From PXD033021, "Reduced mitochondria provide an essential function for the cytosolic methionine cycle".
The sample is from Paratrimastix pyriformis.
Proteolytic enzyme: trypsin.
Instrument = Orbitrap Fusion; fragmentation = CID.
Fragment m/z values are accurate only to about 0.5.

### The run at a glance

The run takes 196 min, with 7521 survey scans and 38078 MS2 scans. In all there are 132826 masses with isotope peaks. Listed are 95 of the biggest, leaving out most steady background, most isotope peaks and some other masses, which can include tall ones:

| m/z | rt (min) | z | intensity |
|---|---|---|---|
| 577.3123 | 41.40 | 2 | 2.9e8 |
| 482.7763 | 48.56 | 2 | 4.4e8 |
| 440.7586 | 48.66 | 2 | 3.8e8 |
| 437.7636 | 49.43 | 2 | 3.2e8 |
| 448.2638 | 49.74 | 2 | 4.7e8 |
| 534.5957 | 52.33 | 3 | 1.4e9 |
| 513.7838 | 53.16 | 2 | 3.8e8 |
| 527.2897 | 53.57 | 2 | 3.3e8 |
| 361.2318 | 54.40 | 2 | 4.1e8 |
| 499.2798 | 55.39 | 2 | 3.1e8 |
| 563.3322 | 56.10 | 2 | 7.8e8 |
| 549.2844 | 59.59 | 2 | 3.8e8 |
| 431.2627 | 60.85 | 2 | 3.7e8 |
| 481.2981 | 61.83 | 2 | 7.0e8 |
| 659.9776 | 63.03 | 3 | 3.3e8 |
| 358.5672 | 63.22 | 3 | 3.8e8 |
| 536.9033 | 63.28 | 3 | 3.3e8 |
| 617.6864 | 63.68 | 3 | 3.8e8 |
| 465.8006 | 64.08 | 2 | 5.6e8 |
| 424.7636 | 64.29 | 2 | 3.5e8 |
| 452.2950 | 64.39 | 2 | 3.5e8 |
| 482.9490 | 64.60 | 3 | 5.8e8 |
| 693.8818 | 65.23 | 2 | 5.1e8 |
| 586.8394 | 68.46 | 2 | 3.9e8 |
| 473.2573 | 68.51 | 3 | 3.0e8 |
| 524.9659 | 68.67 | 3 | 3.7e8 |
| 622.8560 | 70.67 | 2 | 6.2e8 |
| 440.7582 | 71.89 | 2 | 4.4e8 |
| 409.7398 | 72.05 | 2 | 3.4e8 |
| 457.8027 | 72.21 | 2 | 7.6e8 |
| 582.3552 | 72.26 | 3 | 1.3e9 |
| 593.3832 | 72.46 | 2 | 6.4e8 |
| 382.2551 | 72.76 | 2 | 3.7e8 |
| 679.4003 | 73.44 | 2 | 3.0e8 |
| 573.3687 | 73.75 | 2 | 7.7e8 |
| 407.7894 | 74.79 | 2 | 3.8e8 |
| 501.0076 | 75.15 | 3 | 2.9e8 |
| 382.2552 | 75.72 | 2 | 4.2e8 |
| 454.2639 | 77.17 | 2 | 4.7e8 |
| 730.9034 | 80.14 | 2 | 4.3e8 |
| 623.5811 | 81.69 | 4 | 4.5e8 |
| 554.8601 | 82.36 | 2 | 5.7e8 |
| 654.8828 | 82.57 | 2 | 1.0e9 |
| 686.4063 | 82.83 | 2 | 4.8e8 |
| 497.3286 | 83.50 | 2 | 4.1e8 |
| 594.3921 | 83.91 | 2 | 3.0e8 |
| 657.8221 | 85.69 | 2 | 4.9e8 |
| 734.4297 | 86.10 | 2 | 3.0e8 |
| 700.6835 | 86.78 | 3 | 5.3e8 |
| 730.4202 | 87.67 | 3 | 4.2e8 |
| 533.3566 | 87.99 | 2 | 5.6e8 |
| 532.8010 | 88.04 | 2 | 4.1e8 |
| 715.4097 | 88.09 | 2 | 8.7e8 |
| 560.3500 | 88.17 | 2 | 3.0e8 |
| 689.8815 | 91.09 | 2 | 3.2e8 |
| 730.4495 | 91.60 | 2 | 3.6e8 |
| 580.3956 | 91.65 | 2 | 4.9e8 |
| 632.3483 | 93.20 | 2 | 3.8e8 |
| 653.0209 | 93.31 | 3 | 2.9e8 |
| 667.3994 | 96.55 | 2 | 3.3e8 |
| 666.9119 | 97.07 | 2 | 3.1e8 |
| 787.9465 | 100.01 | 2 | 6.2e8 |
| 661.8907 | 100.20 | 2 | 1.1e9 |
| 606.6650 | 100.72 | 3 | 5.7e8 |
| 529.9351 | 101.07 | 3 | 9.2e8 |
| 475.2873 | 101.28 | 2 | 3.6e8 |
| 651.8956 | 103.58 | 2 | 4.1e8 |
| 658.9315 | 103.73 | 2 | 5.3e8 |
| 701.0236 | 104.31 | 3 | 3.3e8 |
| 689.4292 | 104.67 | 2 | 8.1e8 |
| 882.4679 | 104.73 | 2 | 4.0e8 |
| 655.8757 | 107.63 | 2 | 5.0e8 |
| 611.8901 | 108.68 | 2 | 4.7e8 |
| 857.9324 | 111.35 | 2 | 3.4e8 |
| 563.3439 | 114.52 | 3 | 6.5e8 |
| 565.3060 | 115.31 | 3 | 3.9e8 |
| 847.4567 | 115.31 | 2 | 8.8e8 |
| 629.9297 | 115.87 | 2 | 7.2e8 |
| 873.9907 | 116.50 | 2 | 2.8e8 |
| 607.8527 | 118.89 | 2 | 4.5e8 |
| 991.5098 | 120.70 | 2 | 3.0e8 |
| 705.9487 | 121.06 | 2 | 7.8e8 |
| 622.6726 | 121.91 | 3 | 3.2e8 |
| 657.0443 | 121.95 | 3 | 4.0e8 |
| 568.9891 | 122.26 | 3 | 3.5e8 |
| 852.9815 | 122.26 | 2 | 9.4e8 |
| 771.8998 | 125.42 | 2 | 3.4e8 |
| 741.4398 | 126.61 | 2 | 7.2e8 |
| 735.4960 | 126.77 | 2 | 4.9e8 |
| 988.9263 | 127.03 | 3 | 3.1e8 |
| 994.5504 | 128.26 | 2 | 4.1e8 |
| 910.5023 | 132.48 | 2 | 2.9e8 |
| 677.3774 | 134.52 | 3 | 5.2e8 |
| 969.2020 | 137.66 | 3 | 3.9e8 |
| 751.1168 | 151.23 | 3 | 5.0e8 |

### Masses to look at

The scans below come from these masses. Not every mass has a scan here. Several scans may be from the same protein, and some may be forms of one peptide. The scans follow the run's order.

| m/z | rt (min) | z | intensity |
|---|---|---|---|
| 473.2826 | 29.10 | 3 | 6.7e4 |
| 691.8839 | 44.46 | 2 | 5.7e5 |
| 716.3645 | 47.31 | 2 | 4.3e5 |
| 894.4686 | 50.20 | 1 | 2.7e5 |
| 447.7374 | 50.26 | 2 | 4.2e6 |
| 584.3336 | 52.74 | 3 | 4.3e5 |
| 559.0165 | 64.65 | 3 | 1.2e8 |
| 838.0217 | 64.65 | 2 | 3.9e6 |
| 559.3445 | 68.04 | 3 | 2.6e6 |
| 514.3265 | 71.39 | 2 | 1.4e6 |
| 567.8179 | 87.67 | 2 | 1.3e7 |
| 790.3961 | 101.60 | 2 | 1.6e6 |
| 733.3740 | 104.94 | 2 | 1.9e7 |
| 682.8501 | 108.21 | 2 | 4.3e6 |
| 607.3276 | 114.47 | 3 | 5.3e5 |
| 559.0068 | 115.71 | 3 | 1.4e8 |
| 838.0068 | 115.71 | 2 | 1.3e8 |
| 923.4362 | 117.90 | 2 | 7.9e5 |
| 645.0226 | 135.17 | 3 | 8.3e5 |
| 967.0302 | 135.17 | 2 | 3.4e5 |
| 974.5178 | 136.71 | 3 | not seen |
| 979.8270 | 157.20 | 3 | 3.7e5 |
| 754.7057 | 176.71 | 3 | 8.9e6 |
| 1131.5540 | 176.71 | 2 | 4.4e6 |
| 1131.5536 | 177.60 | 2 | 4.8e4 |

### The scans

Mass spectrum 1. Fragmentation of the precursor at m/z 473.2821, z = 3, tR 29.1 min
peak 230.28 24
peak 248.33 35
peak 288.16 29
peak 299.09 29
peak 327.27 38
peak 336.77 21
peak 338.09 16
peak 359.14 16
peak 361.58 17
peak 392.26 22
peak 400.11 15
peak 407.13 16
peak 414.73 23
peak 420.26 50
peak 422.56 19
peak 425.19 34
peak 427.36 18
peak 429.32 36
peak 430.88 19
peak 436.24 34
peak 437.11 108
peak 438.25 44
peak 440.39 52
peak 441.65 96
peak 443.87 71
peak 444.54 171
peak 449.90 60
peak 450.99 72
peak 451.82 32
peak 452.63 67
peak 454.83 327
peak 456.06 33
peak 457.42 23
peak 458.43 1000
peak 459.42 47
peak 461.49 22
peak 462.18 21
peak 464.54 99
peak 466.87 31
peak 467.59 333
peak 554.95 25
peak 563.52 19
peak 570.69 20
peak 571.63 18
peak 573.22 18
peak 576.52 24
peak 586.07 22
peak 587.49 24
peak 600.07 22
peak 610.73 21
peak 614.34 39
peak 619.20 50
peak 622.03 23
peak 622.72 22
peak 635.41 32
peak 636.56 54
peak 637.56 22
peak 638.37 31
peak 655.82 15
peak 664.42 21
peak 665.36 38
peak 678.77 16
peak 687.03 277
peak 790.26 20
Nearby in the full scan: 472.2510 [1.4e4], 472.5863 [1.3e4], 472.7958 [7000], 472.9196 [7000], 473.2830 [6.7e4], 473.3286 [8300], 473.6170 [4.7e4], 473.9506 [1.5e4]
Suggested sequence: unknown

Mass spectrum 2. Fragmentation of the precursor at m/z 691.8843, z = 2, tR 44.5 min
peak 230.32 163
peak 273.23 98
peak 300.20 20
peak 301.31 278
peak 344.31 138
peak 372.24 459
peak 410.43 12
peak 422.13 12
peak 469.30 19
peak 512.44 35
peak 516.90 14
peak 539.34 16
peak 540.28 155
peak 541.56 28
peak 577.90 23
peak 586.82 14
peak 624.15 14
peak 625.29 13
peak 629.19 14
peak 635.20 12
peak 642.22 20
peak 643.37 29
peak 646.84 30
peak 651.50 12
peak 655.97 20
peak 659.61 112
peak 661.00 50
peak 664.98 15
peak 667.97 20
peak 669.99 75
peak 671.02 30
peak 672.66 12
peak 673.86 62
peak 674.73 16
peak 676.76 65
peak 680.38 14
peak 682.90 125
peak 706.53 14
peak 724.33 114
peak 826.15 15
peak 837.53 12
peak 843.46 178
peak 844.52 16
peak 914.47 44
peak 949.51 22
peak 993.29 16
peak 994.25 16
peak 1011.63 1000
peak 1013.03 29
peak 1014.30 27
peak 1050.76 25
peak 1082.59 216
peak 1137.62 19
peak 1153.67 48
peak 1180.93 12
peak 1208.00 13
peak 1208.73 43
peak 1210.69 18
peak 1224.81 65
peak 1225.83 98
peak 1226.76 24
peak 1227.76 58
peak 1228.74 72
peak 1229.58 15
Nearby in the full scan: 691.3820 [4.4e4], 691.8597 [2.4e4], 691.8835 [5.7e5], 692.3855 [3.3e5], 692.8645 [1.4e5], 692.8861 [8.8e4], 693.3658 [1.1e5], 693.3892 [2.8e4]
Suggested sequence: (+229.16)-AAPAPSPQTSAR [near certain]
Protein: Uncharacterized protein (PAPYR_9716, A0ABQ8UCF6)
Explained peaks:
659.61 → y6
843.46 → y8
914.47 → y9
1011.63 → y10
1082.59 → y11
301.31 → b1
372.24 → b2
540.28 → b4
724.33 → b6
949.51 → b8
1050.76 → b9
1208.73 → b11
642.22 → y6-NH3
273.23 → a1
344.31 → a2
512.44 → a4
682.90 → p-H2O++
844.52 → y8 M+1

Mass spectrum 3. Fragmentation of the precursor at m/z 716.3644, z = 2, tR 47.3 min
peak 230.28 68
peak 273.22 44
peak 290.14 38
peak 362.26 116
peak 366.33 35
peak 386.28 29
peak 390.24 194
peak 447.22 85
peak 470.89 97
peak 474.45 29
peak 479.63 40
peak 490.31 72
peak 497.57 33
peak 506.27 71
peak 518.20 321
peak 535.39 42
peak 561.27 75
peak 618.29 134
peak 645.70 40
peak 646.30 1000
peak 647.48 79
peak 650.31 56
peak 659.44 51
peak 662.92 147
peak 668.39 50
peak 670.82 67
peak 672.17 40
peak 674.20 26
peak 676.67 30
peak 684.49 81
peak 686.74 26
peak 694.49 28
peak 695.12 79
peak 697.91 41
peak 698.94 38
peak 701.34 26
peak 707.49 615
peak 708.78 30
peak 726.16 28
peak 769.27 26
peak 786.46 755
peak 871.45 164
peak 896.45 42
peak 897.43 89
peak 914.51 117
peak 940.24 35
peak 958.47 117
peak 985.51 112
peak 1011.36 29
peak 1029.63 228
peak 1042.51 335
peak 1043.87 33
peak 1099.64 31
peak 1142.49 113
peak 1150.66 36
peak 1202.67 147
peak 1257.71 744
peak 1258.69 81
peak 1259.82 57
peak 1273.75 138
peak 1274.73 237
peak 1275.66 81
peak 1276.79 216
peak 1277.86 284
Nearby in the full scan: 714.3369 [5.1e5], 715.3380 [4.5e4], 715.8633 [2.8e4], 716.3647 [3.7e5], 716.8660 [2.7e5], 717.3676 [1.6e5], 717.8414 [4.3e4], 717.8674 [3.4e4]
Suggested sequence: (+229.16)-C(+57.02)GAQPQSAIDR [near certain]
Protein: Nascent polypeptide-associated complex subunit alpha, muscle-specific form-like (PAPYR_319, A0ABQ8UY79)
Explained peaks:
290.14 → y2
561.27 → y5
786.46 → y7
914.51 → y8
985.51 → y9
1042.51 → y10
390.24 → b1
447.22 → b2
518.20 → b3
646.30 → b4
871.45 → b6
958.47 → b7
1029.63 → b8
1142.49 → b9
1257.71 → b10
273.22 → y2-NH3
386.28 → y3-NH3
896.45 → y8-H2O
897.43 → y8-NH3
362.26 → a1
490.31 → a3
618.29 → a4
707.49 → p-H2O++
647.48 → b4 M+1
1258.69 → b10 M+1

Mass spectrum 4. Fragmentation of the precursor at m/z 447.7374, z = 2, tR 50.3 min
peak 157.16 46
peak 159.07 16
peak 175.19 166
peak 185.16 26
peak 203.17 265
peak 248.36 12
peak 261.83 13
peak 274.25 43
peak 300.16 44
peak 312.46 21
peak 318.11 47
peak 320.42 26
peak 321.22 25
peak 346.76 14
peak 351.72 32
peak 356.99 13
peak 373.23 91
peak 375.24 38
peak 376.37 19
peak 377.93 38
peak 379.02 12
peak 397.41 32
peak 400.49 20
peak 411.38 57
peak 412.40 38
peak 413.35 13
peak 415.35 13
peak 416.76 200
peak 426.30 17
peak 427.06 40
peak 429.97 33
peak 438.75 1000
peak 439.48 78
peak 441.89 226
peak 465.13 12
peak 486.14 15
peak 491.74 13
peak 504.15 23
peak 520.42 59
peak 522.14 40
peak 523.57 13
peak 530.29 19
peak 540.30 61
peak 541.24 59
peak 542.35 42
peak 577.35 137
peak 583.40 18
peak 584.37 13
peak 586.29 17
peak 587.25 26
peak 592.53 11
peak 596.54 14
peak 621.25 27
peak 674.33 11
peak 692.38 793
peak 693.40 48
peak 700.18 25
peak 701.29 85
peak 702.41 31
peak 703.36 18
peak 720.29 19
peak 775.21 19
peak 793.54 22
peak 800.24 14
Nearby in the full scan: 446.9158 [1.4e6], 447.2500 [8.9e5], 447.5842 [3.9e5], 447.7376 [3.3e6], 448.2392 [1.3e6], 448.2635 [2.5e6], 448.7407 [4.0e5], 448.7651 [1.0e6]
Suggested sequence: TTDGFVVR [near certain]
Protein: Small ribosomal subunit protein eS1 (PAPYR_7899, A0ABQ9YMN6)
Explained peaks:
175.19 → y1
274.25 → y2
373.23 → y3
520.42 → y4
577.35 → y5
692.38 → y6
793.54 → y7
203.17 → b2
318.11 → b3
375.24 → b4
522.14 → b5
621.25 → b6
157.16 → y1-H2O
185.16 → b2-H2O
300.16 → b3-H2O
504.15 → b5-H2O
438.75 → p-H2O++
693.40 → y6 M+1

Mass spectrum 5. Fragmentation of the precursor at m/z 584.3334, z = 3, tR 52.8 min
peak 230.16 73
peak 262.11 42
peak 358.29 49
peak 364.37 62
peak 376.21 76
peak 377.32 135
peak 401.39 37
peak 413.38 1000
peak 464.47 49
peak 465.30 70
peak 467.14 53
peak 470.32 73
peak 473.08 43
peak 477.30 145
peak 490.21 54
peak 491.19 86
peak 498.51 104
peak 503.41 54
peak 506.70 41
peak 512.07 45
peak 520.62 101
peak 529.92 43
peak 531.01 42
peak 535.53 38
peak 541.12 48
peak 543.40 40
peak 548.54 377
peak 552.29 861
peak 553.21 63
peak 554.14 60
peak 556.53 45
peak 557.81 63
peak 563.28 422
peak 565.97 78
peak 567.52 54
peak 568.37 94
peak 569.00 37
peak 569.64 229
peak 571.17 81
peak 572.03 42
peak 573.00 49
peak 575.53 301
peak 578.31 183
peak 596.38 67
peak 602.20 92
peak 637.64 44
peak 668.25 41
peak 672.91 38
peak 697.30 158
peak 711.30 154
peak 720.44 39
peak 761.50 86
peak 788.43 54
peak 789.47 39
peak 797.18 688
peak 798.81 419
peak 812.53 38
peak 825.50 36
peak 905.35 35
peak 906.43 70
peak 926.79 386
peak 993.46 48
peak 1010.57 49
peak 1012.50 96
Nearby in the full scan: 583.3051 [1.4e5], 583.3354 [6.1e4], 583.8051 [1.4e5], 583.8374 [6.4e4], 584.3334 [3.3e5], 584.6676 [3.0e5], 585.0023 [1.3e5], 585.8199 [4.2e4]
Suggested sequence: (+229.16)-QVRPDNTYATK(+229.16) [near certain]
Protein: 5' nucleotidase family protein (PAPYR_9633, A0ABQ8U7V1)
Explained peaks:
376.21 → y1
477.30 → y2
548.54 → y3
711.30 → y4
812.53 → y5
926.79 → y6
569.64 → y8++
697.30 → y10++
825.50 → b5
413.38 → b5++
470.32 → b6++
520.62 → b7++
602.20 → b8++
596.38 → b3-NH3
578.31 → p-H2O+++

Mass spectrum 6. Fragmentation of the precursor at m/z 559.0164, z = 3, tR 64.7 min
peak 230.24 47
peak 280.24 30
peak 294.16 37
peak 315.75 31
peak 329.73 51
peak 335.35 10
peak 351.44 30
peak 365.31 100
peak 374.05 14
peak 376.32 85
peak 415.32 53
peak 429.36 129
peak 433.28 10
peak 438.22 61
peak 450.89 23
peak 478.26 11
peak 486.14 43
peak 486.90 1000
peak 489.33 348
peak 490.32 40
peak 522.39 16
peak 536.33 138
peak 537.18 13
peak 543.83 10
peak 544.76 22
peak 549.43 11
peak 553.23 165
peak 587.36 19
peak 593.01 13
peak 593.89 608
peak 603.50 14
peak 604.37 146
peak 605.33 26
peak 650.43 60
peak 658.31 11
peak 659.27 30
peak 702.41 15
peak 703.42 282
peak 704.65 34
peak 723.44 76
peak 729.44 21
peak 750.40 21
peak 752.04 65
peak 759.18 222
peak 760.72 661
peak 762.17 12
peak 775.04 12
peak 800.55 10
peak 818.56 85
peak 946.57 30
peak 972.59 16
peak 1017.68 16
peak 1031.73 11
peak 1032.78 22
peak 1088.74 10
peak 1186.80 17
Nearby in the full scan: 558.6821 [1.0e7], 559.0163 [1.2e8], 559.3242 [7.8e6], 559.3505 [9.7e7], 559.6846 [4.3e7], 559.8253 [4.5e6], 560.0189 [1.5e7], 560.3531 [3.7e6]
Suggested sequence: (+229.16)-K(+229.16)AAQDVDLK(+229.16) [near certain]
Protein: Small ribosomal subunit protein eS1 (PAPYR_7899, A0ABQ9YMN6)
Explained peaks:
376.32 → y1
489.33 → y2
604.37 → y3
703.42 → y4
818.56 → y5
946.57 → y6
544.76 → y8++
294.16 → b1++
329.73 → b2++
729.44 → b3
365.31 → b3++
429.36 → b4++
972.59 → b5
486.90 → b5++
536.33 → b6++
593.89 → b7++
650.43 → b8++
553.23 → p-H2O+++
490.32 → y2 M+1
605.33 → y3 M+1

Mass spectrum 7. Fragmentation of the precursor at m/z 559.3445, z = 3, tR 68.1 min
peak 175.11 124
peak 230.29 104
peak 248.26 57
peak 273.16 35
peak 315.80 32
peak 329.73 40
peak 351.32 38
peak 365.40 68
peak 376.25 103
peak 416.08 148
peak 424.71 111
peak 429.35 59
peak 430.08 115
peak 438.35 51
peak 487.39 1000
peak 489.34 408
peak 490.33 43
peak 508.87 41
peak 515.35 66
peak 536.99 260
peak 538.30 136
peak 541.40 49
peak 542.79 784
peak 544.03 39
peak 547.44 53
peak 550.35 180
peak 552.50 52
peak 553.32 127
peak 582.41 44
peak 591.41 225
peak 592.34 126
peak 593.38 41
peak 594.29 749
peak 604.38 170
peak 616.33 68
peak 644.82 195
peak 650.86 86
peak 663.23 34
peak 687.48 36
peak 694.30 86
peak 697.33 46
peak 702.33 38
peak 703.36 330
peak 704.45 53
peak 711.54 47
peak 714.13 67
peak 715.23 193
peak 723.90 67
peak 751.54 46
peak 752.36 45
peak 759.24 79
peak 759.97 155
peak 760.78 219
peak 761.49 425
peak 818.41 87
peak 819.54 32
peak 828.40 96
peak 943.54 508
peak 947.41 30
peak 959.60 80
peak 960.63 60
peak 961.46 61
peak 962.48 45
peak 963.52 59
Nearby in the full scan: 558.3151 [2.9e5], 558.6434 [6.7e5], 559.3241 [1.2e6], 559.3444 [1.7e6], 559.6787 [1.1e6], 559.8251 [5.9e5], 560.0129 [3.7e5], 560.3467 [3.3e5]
Compared with scan 6, this peptide measures about 0.98 Da heavier. The peaks in common include scan 6's b5++, b7++, b8++, y1, y2, y3, y4 and y5.
Suggested sequence: (+229.16)-K(+229.16)AAQ(+0.98)DVDLK(+229.16) [very likely]
Protein: Small ribosomal subunit protein eS1 (PAPYR_7899, A0ABQ9YMN6)
Explained peaks:
376.25 → y1
489.34 → y2
604.38 → y3
703.36 → y4
818.41 → y5
947.41 → y6
329.73 → b2++
430.08 → b4++
487.39 → b5++
536.99 → b6++
594.29 → b7++
650.86 → b8++
711.54 → b3-H2O
553.32 → p-H2O+++
490.33 → y2 M+1
704.45 → y4 M+1
819.54 → y5 M+1

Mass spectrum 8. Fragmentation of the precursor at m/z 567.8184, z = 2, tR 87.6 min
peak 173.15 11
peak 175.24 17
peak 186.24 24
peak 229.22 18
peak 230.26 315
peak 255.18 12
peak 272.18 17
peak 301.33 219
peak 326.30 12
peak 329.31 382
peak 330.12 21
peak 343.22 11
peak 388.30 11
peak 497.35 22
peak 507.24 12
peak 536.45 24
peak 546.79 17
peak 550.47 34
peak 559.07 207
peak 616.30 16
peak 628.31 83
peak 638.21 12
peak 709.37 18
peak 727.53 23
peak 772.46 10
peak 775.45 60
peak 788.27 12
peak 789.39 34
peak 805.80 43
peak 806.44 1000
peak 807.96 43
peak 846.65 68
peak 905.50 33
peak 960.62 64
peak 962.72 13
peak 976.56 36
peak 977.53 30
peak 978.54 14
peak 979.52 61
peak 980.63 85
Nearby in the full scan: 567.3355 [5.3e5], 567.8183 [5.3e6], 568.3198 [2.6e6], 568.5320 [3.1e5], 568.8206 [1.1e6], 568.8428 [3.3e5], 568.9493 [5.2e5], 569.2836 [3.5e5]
Suggested sequence: (+229.16)-VPAMFANR [near certain]
Protein: Small ribosomal subunit protein eS1 (PAPYR_7899, A0ABQ9YMN6)
Explained peaks:
806.44 → y7
329.31 → b1
497.35 → b3
628.31 → b4
775.45 → b5
846.65 → b6
960.62 → b7
789.39 → y7-NH3
301.33 → a1
559.07 → p-H2O++

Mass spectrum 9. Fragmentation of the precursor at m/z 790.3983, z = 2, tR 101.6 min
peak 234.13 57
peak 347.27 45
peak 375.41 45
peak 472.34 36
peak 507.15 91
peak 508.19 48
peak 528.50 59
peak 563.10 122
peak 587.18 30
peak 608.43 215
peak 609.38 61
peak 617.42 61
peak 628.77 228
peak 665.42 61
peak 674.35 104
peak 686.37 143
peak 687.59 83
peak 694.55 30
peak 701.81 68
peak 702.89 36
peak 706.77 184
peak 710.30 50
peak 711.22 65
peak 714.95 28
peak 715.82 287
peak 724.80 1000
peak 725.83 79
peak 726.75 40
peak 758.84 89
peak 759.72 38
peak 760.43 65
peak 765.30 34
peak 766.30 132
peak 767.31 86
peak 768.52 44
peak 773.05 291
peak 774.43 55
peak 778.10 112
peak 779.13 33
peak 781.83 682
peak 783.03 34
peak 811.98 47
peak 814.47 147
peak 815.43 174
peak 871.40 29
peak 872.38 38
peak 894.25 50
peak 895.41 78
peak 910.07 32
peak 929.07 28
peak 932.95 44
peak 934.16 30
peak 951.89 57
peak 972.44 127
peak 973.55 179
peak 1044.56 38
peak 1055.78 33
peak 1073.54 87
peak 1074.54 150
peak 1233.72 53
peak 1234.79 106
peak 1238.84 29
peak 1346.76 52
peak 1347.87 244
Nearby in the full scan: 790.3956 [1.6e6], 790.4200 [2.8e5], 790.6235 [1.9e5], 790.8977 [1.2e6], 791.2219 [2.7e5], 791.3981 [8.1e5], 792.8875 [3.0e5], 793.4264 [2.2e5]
Suggested sequence: (+229.16)-IEDVQGTTC(+57.02)LTN [near certain]
Protein: Small ribosomal subunit protein eS1 (PAPYR_7899, A0ABQ9YMN6)
Explained peaks:
234.13 → y2
347.27 → y3
507.15 → y4
608.43 → y5
766.30 → y7
472.34 → b2
587.18 → b3
686.37 → b4
814.47 → b5
871.40 → b6
972.44 → b7
1073.54 → b8
1233.72 → b9
1346.76 → b10
781.83 → p-H2O++
609.38 → y5 M+1

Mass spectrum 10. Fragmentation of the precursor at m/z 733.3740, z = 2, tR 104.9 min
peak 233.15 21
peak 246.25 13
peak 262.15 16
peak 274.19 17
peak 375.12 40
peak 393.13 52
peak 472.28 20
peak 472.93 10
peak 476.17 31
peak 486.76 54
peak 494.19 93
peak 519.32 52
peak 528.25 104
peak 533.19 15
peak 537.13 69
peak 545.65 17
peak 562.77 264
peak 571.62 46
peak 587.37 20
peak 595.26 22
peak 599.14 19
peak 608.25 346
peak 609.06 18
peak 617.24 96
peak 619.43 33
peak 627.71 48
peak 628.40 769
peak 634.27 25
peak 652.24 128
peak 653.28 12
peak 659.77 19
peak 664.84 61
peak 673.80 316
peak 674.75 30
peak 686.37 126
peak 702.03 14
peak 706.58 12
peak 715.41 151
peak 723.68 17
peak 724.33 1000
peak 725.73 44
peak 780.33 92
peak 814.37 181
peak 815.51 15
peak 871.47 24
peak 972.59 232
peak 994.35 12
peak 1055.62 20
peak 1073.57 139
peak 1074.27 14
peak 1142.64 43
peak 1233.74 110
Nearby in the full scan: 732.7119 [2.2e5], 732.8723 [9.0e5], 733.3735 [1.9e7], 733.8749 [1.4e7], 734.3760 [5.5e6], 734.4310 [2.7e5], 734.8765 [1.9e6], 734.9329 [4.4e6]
Relative to scan 9, this peptide measures about 114.05 Da lighter. Shared peaks include that scan's b2, b4, b5, b6, b7, b8 and b9. Moved by the same mass: scan 9's y3 to 233.15 (y2 here), y4 to 393.13 (y3 here), y5 to 494.19 (y4 here), y7 to 652.24 (y6 here).
Suggested sequence: (+229.16)-IEDVQGTTC(+57.02)LT [near certain]
Protein: Small ribosomal subunit protein eS1 (PAPYR_7899, A0ABQ9YMN6)
Explained peaks:
233.15 → y2
393.13 → y3
494.19 → y4
595.26 → y5
652.24 → y6
780.33 → y7
472.28 → b2
686.37 → b4
814.37 → b5
871.47 → b6
972.59 → b7
1073.57 → b8
1233.74 → b9
375.12 → y3-H2O
476.17 → y4-H2O
634.27 → y6-H2O
1055.62 → b8-H2O
724.33 → p-H2O++
653.28 → y6 M+1
815.51 → b5 M+1

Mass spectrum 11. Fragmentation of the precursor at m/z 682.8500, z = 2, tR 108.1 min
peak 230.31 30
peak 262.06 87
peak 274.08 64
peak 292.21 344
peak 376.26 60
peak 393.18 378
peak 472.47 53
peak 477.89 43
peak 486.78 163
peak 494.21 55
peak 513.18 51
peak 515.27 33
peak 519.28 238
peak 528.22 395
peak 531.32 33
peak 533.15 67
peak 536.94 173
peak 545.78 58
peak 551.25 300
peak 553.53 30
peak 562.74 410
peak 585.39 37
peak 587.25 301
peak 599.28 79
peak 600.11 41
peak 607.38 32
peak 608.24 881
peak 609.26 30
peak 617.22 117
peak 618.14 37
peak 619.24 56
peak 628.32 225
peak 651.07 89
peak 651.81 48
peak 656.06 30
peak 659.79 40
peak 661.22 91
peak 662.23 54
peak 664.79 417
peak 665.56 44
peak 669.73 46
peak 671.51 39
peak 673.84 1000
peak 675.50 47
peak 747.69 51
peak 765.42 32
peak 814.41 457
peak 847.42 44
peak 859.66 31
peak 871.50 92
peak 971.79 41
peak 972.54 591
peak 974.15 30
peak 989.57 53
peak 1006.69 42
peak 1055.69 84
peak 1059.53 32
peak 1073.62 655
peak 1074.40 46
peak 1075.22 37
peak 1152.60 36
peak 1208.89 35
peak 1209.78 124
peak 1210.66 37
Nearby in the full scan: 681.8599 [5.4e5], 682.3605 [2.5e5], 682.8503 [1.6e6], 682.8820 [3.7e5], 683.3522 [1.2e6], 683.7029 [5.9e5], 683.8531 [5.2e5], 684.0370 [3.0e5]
Against scan 10, this peptide measures about 101.05 Da lighter. The peaks in common include that scan's b5, b6, b7 and b8. Moved by the same mass: that scan's y3 to 292.21 (y2 here), y4 to 393.18 (y3 here), y5 to 494.21 (y4 here), y6 to 551.25 (y5 here).
Suggested sequence: (+229.16)-IEDVQGTTC(+57.02)L [near certain]
Protein: Small ribosomal subunit protein eS1 (PAPYR_7899, A0ABQ9YMN6)
Explained peaks:
292.21 → y2
393.18 → y3
494.21 → y4
551.25 → y5
587.25 → b3
814.41 → b5
871.50 → b6
972.54 → b7
1073.62 → b8
274.08 → y2-H2O
533.15 → y5-H2O
661.22 → y6-H2O
1055.69 → b8-H2O
673.84 → p-H2O++

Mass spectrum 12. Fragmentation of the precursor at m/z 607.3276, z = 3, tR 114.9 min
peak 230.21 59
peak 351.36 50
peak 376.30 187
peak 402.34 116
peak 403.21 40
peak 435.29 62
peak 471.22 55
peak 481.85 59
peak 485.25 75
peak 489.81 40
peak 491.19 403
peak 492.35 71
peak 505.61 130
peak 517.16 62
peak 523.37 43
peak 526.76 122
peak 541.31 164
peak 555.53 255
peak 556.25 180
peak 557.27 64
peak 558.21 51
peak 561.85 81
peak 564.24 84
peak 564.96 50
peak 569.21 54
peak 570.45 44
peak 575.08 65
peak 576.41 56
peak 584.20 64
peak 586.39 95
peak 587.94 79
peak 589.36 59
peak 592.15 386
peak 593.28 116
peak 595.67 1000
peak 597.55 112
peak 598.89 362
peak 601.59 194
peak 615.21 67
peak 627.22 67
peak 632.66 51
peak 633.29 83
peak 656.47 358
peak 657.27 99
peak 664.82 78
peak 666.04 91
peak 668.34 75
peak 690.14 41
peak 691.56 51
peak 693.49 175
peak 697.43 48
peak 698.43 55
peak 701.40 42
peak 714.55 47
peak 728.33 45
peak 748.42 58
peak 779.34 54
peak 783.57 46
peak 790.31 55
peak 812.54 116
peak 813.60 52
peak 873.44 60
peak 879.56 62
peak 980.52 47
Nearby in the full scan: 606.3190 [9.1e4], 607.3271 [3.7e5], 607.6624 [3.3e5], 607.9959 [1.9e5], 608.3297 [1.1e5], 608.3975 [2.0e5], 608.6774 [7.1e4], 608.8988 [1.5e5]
Suggested sequence: (+229.16)-TNFVGMTFTTDK(+229.16) [near certain]
Protein: Small ribosomal subunit protein eS1 (PAPYR_7899, A0ABQ9YMN6)
Explained peaks:
376.30 → y1
491.19 → y2
693.49 → y4
471.22 → y6++
748.42 → b5
879.56 → b6
980.52 → b7
556.25 → y8-H2O++
656.47 → b10-H2O++
564.24 → a3 or b8++
592.15 → y3 or b3
601.59 → p-H2O+++
492.35 → y2 M+1

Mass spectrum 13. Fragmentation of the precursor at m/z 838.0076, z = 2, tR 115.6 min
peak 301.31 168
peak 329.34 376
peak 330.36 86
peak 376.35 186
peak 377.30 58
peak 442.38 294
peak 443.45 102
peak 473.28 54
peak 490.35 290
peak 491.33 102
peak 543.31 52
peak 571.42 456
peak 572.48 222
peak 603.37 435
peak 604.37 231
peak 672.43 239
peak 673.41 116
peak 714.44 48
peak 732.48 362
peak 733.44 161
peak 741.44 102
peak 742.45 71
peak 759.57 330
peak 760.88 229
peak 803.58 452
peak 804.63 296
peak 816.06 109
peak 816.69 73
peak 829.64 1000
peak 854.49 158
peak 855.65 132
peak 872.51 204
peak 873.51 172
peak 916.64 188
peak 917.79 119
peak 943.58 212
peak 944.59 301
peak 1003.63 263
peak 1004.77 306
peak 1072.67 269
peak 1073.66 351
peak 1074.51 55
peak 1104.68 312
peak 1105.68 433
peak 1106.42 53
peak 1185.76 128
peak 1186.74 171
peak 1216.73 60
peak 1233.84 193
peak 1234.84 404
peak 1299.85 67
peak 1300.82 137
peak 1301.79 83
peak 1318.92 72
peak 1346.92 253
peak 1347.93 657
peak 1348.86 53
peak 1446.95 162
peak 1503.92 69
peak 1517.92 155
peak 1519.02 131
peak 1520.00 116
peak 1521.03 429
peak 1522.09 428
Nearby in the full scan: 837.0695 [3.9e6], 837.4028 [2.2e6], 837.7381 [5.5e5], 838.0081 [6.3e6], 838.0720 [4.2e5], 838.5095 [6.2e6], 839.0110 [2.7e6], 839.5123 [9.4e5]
Suggested sequence: (+229.16)-VIETSLAELNK(+229.16) [near certain]
Protein: Small ribosomal subunit protein eS1 (PAPYR_7899, A0ABQ9YMN6)
Explained peaks:
376.35 → y1
490.35 → y2
603.37 → y3
732.48 → y4
803.58 → y5
916.64 → y6
1003.63 → y7
1104.68 → y8
1233.84 → y9
1346.92 → y10
329.34 → b1
442.38 → b2
571.42 → b3
672.43 → b4
759.57 → b5
872.51 → b6
943.58 → b7
1072.67 → b8
1185.76 → b9
1299.85 → b10
473.28 → y2-NH3
714.44 → y4-H2O
1216.73 → y9-NH3
741.44 → b5-H2O
854.49 → b6-H2O
301.31 → a1
543.31 → a3
377.30 → y1 M+1
443.45 → b2 M+1
491.33 → y2 M+1
572.48 → b3 M+1
604.37 → y3 M+1
673.41 → b4 M+1
733.44 → y4 M+1
804.63 → y5 M+1
917.79 → y6 M+1

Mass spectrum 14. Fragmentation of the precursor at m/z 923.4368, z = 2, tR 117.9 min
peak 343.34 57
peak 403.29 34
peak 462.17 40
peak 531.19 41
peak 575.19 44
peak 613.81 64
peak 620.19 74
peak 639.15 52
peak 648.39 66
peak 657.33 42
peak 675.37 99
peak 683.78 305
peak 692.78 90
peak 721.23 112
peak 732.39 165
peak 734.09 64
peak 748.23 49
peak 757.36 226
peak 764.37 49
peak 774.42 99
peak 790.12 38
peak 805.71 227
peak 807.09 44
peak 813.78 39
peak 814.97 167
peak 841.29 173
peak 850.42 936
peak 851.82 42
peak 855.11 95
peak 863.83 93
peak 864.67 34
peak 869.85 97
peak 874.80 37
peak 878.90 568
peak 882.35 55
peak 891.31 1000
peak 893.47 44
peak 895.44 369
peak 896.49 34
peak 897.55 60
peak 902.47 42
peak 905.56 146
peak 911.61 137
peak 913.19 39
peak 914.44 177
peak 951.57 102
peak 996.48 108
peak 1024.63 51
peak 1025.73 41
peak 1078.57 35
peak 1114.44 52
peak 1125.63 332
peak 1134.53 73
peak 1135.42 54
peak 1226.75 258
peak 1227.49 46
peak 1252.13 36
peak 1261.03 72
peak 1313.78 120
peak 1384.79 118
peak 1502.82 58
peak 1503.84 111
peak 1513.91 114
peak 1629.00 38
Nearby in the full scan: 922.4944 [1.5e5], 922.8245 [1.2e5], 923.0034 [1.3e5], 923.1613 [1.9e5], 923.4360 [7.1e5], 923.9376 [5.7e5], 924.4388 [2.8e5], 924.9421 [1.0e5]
Suggested sequence: (+229.16)-LM(+15.99)ELYTETSAEDAGA [near certain]
Protein: Small ribosomal subunit protein eS1 (PAPYR_7899, A0ABQ9YMN6)
Explained peaks:
462.17 → y5
620.19 → y7
721.23 → y8
850.42 → y9
951.57 → y10
1114.44 → y11
1227.49 → y12
1503.84 → y14
343.34 → b1
732.39 → b4
895.44 → b5
996.48 → b6
1125.63 → b7
1226.75 → b8
1313.78 → b9
1384.79 → b10
1513.91 → b11
1629.00 → b12
914.44 → p-H2O++
896.49 → b5 M+1

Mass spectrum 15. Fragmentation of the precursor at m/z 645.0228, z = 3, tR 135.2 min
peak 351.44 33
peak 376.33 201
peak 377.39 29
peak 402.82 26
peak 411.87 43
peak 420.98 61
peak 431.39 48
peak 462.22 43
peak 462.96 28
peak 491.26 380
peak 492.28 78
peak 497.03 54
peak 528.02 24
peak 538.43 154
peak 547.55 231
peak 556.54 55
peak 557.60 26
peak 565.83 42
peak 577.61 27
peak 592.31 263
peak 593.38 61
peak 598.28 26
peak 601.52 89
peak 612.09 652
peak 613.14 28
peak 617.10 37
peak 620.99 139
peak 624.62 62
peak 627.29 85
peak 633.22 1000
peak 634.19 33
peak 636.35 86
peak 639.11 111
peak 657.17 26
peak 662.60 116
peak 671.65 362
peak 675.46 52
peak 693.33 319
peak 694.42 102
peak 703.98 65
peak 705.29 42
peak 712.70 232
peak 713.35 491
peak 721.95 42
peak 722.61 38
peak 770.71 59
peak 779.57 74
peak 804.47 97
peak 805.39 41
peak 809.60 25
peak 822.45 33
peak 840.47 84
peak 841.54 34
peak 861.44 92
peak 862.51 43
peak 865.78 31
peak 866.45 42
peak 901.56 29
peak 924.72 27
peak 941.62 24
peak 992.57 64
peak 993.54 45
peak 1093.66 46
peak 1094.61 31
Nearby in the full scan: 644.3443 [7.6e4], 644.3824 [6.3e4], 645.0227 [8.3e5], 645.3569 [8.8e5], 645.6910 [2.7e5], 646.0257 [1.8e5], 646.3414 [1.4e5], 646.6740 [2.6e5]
Against scan 12, the neutral mass is about 113.09 Da heavier. The peaks in common include scan 12's y1, y2 and y4. Moved by the same mass: scan 12's b5 to 861.44 (b6 here), b6 to 992.57 (b7 here), b7 to 1093.66 (b8 here).
Suggested sequence: (+229.16)-LTNFVGMTFTTDK(+229.16) [near certain]
Protein: Small ribosomal subunit protein eS1 (PAPYR_7899, A0ABQ9YMN6)
Explained peaks:
376.33 → y1
491.26 → y2
592.31 → y3
693.33 → y4
840.47 → y5
941.62 → y6
804.47 → b5
861.44 → b6
992.57 → b7
1093.66 → b8
547.55 → b8++
620.99 → b9++
671.65 → b10++
721.95 → b11++
822.45 → y5-H2O
538.43 → b8-H2O++
612.09 → b9-H2O++
662.60 → b10-H2O++
639.11 → p-H2O+++
377.39 → y1 M+1
492.28 → y2 M+1
593.38 → y3 M+1
694.42 → y4 M+1
805.39 → b5 M+1
841.54 → y5 M+1
862.51 → b6 M+1
993.54 → b7 M+1
1094.61 → b8 M+1

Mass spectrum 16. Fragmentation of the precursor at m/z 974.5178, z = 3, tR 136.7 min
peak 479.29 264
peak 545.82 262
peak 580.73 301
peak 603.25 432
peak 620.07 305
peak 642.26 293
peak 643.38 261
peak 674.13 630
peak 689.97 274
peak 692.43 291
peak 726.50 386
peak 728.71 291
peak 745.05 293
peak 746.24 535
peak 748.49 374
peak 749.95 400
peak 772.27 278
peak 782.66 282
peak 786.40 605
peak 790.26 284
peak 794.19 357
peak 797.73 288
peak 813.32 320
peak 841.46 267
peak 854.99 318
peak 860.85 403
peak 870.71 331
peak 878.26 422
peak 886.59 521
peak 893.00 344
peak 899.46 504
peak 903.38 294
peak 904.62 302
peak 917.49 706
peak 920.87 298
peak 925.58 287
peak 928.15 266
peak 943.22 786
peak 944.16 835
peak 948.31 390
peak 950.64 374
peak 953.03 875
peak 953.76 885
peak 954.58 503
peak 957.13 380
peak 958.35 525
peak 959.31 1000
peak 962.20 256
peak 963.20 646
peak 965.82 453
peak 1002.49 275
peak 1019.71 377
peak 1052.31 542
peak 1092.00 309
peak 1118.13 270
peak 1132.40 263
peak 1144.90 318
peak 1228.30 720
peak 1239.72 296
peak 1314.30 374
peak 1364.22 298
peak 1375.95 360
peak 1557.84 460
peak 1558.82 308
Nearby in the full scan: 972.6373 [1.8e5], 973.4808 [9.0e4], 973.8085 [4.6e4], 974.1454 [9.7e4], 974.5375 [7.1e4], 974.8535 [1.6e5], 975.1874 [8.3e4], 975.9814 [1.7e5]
Suggested sequence: unknown

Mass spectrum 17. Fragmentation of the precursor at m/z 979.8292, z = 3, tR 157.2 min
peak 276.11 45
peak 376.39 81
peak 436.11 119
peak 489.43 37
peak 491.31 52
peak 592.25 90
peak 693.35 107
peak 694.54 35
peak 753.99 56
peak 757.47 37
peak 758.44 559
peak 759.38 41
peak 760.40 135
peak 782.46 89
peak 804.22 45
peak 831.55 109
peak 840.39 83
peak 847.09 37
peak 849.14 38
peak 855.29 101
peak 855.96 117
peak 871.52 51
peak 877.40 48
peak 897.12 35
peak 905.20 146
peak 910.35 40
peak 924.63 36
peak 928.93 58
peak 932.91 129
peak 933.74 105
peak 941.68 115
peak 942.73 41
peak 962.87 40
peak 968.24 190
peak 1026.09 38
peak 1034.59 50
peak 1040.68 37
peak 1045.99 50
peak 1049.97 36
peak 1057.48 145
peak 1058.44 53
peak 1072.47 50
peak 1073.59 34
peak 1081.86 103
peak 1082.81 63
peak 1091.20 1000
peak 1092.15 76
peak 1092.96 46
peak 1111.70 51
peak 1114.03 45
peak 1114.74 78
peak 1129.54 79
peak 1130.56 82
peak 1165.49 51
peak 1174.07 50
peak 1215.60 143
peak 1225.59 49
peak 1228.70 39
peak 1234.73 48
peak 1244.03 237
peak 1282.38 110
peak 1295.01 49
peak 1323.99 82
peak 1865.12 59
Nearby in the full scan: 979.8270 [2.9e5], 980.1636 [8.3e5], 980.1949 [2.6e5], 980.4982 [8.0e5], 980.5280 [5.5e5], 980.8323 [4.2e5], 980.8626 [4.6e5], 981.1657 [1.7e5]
Compared with scan 15, the neutral mass is about 1004.42 Da heavier. Recurring here: that scan's y1, y2, y3, y4, y5 and y6.
Suggested sequence: (+229.16)-IEDVQGTTC(+57.02)LTN(+0.98)FVGMTFTTDK(+229.16) [likely]
Protein: Small ribosomal subunit protein eS1 (PAPYR_7899, A0ABQ9YMN6), if the peptide is right
Explained peaks:
376.39 → y1
491.31 → y2
592.25 → y3
693.35 → y4
840.39 → y5
941.68 → y6
1072.47 → y7
1129.54 → y8
1228.70 → y9
932.91 → y14++
871.52 → b6
436.11 → b6++
855.29 → b13++
905.20 → b14++
1040.68 → b17-H2O++
1114.03 → b18-H2O++
694.54 → y4 M+1
942.73 → y6 M+1

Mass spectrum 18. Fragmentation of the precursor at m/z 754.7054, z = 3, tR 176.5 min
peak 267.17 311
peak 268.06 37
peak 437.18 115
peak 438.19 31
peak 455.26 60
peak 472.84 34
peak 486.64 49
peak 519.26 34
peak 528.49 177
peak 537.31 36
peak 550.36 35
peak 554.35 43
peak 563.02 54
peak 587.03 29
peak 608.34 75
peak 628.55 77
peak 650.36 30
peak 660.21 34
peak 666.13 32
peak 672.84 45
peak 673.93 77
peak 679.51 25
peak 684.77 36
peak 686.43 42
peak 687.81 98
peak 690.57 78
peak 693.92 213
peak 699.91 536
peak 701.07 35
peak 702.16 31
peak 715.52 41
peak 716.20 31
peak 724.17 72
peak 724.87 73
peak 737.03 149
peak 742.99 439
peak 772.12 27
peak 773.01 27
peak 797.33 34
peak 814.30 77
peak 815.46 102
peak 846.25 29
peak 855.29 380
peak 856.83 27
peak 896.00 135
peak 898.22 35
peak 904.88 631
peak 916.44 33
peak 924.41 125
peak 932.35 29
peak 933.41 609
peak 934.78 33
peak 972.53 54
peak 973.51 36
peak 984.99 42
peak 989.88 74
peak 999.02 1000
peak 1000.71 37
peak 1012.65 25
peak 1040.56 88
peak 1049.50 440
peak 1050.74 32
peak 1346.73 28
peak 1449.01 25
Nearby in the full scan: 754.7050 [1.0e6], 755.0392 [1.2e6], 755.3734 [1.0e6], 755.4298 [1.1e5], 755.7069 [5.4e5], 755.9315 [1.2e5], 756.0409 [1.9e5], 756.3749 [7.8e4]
Relative to scan 9, this peptide measures about 682.31 Da heavier. The peaks in common include that scan's b4, b7 and b10. Moved by the same mass: scan 9's y2 to 916.44 (y8 here).
Suggested sequence: (+229.16)-IEDVQGTTC(+57.02)LTNFVGMTF [very likely]
Protein: Small ribosomal subunit protein eS1 (PAPYR_7899, A0ABQ9YMN6)
Explained peaks:
267.17 → y2
455.26 → y4
554.35 → y5
815.46 → y7
916.44 → y8
686.43 → b4
972.53 → b7
1346.73 → b10
673.93 → b10++
855.29 → b13++
904.88 → b14++
933.41 → b15++
1049.50 → b17++
437.18 → y4-H2O
528.49 → b8-H2O++
924.41 → b15-H2O++ or b15-NH3++
438.19 → y4-H2O M+1
973.51 → b7 M+1

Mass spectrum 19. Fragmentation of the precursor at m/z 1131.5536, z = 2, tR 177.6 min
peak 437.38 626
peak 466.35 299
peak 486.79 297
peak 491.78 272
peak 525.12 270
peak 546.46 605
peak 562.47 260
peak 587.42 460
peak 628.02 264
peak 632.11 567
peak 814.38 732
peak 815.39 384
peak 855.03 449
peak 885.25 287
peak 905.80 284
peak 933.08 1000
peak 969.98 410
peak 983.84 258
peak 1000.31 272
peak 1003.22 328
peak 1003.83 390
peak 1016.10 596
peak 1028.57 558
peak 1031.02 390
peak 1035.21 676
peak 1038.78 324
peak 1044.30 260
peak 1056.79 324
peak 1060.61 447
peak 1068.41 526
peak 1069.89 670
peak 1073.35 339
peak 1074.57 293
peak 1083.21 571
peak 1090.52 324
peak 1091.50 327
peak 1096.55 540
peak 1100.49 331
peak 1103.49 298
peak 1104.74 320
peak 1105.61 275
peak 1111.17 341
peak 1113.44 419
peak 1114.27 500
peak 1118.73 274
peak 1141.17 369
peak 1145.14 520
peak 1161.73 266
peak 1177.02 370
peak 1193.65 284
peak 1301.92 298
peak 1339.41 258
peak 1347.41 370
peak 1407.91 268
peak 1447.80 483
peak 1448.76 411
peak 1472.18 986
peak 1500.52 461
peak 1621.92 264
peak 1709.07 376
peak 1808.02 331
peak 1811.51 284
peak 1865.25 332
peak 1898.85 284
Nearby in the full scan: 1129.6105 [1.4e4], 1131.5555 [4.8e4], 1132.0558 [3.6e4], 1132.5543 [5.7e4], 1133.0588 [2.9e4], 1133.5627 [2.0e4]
Compared with scan 9, this peptide measures about 682.31 Da heavier. Recurring here: scan 9's b3 and b5. Shifted by that mass: that scan's y7 to 1448.76 (y13 here).
Suggested sequence: (+229.16)-IEDVQGTTC(+57.02)LTNFVGMTF [likely]
Protein: Small ribosomal subunit protein eS1 (PAPYR_7899, A0ABQ9YMN6), if the peptide is right
Explained peaks:
1448.76 → y13
587.42 → b3
814.38 → b5
1447.80 → b11
1709.07 → b13
1808.02 → b14

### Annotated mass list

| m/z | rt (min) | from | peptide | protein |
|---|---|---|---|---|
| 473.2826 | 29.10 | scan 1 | not assigned | - |
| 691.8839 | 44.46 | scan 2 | (+229.16)-AAPAPSPQTSAR | Uncharacterized protein (A0ABQ8UCF6) |
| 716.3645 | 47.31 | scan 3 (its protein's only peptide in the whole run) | (+229.16)-C(+57.02)GAQPQSAIDR | Nascent polypeptide-associated complex subunit alpha, muscle-specific form-like (A0ABQ8UY79) (rests on one peptide) |
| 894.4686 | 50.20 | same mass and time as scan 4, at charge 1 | TTDGFVVR | Small ribosomal subunit protein eS1 (A0ABQ9YMN6) |
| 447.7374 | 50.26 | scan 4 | TTDGFVVR | Small ribosomal subunit protein eS1 (A0ABQ9YMN6) |
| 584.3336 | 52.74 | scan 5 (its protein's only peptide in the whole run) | (+229.16)-QVRPDNTYATK(+229.16) | 5' nucleotidase family protein (A0ABQ8U7V1) (rests on one peptide) |
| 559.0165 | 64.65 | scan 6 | (+229.16)-K(+229.16)AAQDVDLK(+229.16) | Small ribosomal subunit protein eS1 (A0ABQ9YMN6) |
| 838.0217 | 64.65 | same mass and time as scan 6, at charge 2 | (+229.16)-K(+229.16)AAQDVDLK(+229.16) | Small ribosomal subunit protein eS1 (A0ABQ9YMN6) |
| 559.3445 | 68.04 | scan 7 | (+229.16)-K(+229.16)AAQ(+0.98)DVDLK(+229.16) | Small ribosomal subunit protein eS1 (A0ABQ9YMN6) |
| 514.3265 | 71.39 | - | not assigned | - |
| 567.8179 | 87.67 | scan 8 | (+229.16)-VPAMFANR | Small ribosomal subunit protein eS1 (A0ABQ9YMN6) |
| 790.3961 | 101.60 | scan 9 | (+229.16)-IEDVQGTTC(+57.02)LTN | Small ribosomal subunit protein eS1 (A0ABQ9YMN6) |
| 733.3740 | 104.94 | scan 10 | (+229.16)-IEDVQGTTC(+57.02)LT | Small ribosomal subunit protein eS1 (A0ABQ9YMN6) |
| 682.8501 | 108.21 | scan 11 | (+229.16)-IEDVQGTTC(+57.02)L | Small ribosomal subunit protein eS1 (A0ABQ9YMN6) |
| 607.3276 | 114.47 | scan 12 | (+229.16)-TNFVGMTFTTDK(+229.16) | Small ribosomal subunit protein eS1 (A0ABQ9YMN6) |
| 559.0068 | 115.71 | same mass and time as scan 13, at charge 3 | (+229.16)-VIETSLAELNK(+229.16) | Small ribosomal subunit protein eS1 (A0ABQ9YMN6) |
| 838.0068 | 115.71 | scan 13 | (+229.16)-VIETSLAELNK(+229.16) | Small ribosomal subunit protein eS1 (A0ABQ9YMN6) |
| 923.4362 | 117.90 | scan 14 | (+229.16)-LM(+15.99)ELYTETSAEDAGA | Small ribosomal subunit protein eS1 (A0ABQ9YMN6) |
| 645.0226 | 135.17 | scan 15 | (+229.16)-LTNFVGMTFTTDK(+229.16) | Small ribosomal subunit protein eS1 (A0ABQ9YMN6) |
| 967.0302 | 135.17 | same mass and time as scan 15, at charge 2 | (+229.16)-LTNFVGMTFTTDK(+229.16) | Small ribosomal subunit protein eS1 (A0ABQ9YMN6) |
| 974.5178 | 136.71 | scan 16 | not assigned | - |
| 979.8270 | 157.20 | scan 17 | (+229.16)-IEDVQGTTC(+57.02)LTN(+0.98)FVGMTFTTDK(+229.16) (uncertain) | Small ribosomal subunit protein eS1 (A0ABQ9YMN6), if the peptide is right |
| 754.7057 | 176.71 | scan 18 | (+229.16)-IEDVQGTTC(+57.02)LTNFVGMTF | Small ribosomal subunit protein eS1 (A0ABQ9YMN6) |
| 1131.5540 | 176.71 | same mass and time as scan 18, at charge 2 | (+229.16)-IEDVQGTTC(+57.02)LTNFVGMTF | Small ribosomal subunit protein eS1 (A0ABQ9YMN6) |
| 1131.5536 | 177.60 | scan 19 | (+229.16)-IEDVQGTTC(+57.02)LTNFVGMTF (uncertain) | Small ribosomal subunit protein eS1 (A0ABQ9YMN6), if the peptide is right |

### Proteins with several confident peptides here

- Scans 4, 6, 7, 8, 9, 10, 11, 12, 13, 14, 15 and 18: 11 peptides of Small ribosomal subunit protein eS1 (PAPYR_7899, A0ABQ9YMN6). These scans cover residues 35-42, 66-76, 89-110, 130-137, 175-183 and 229-243 of its 265 residues. Scans 17 and 19 may belong here too.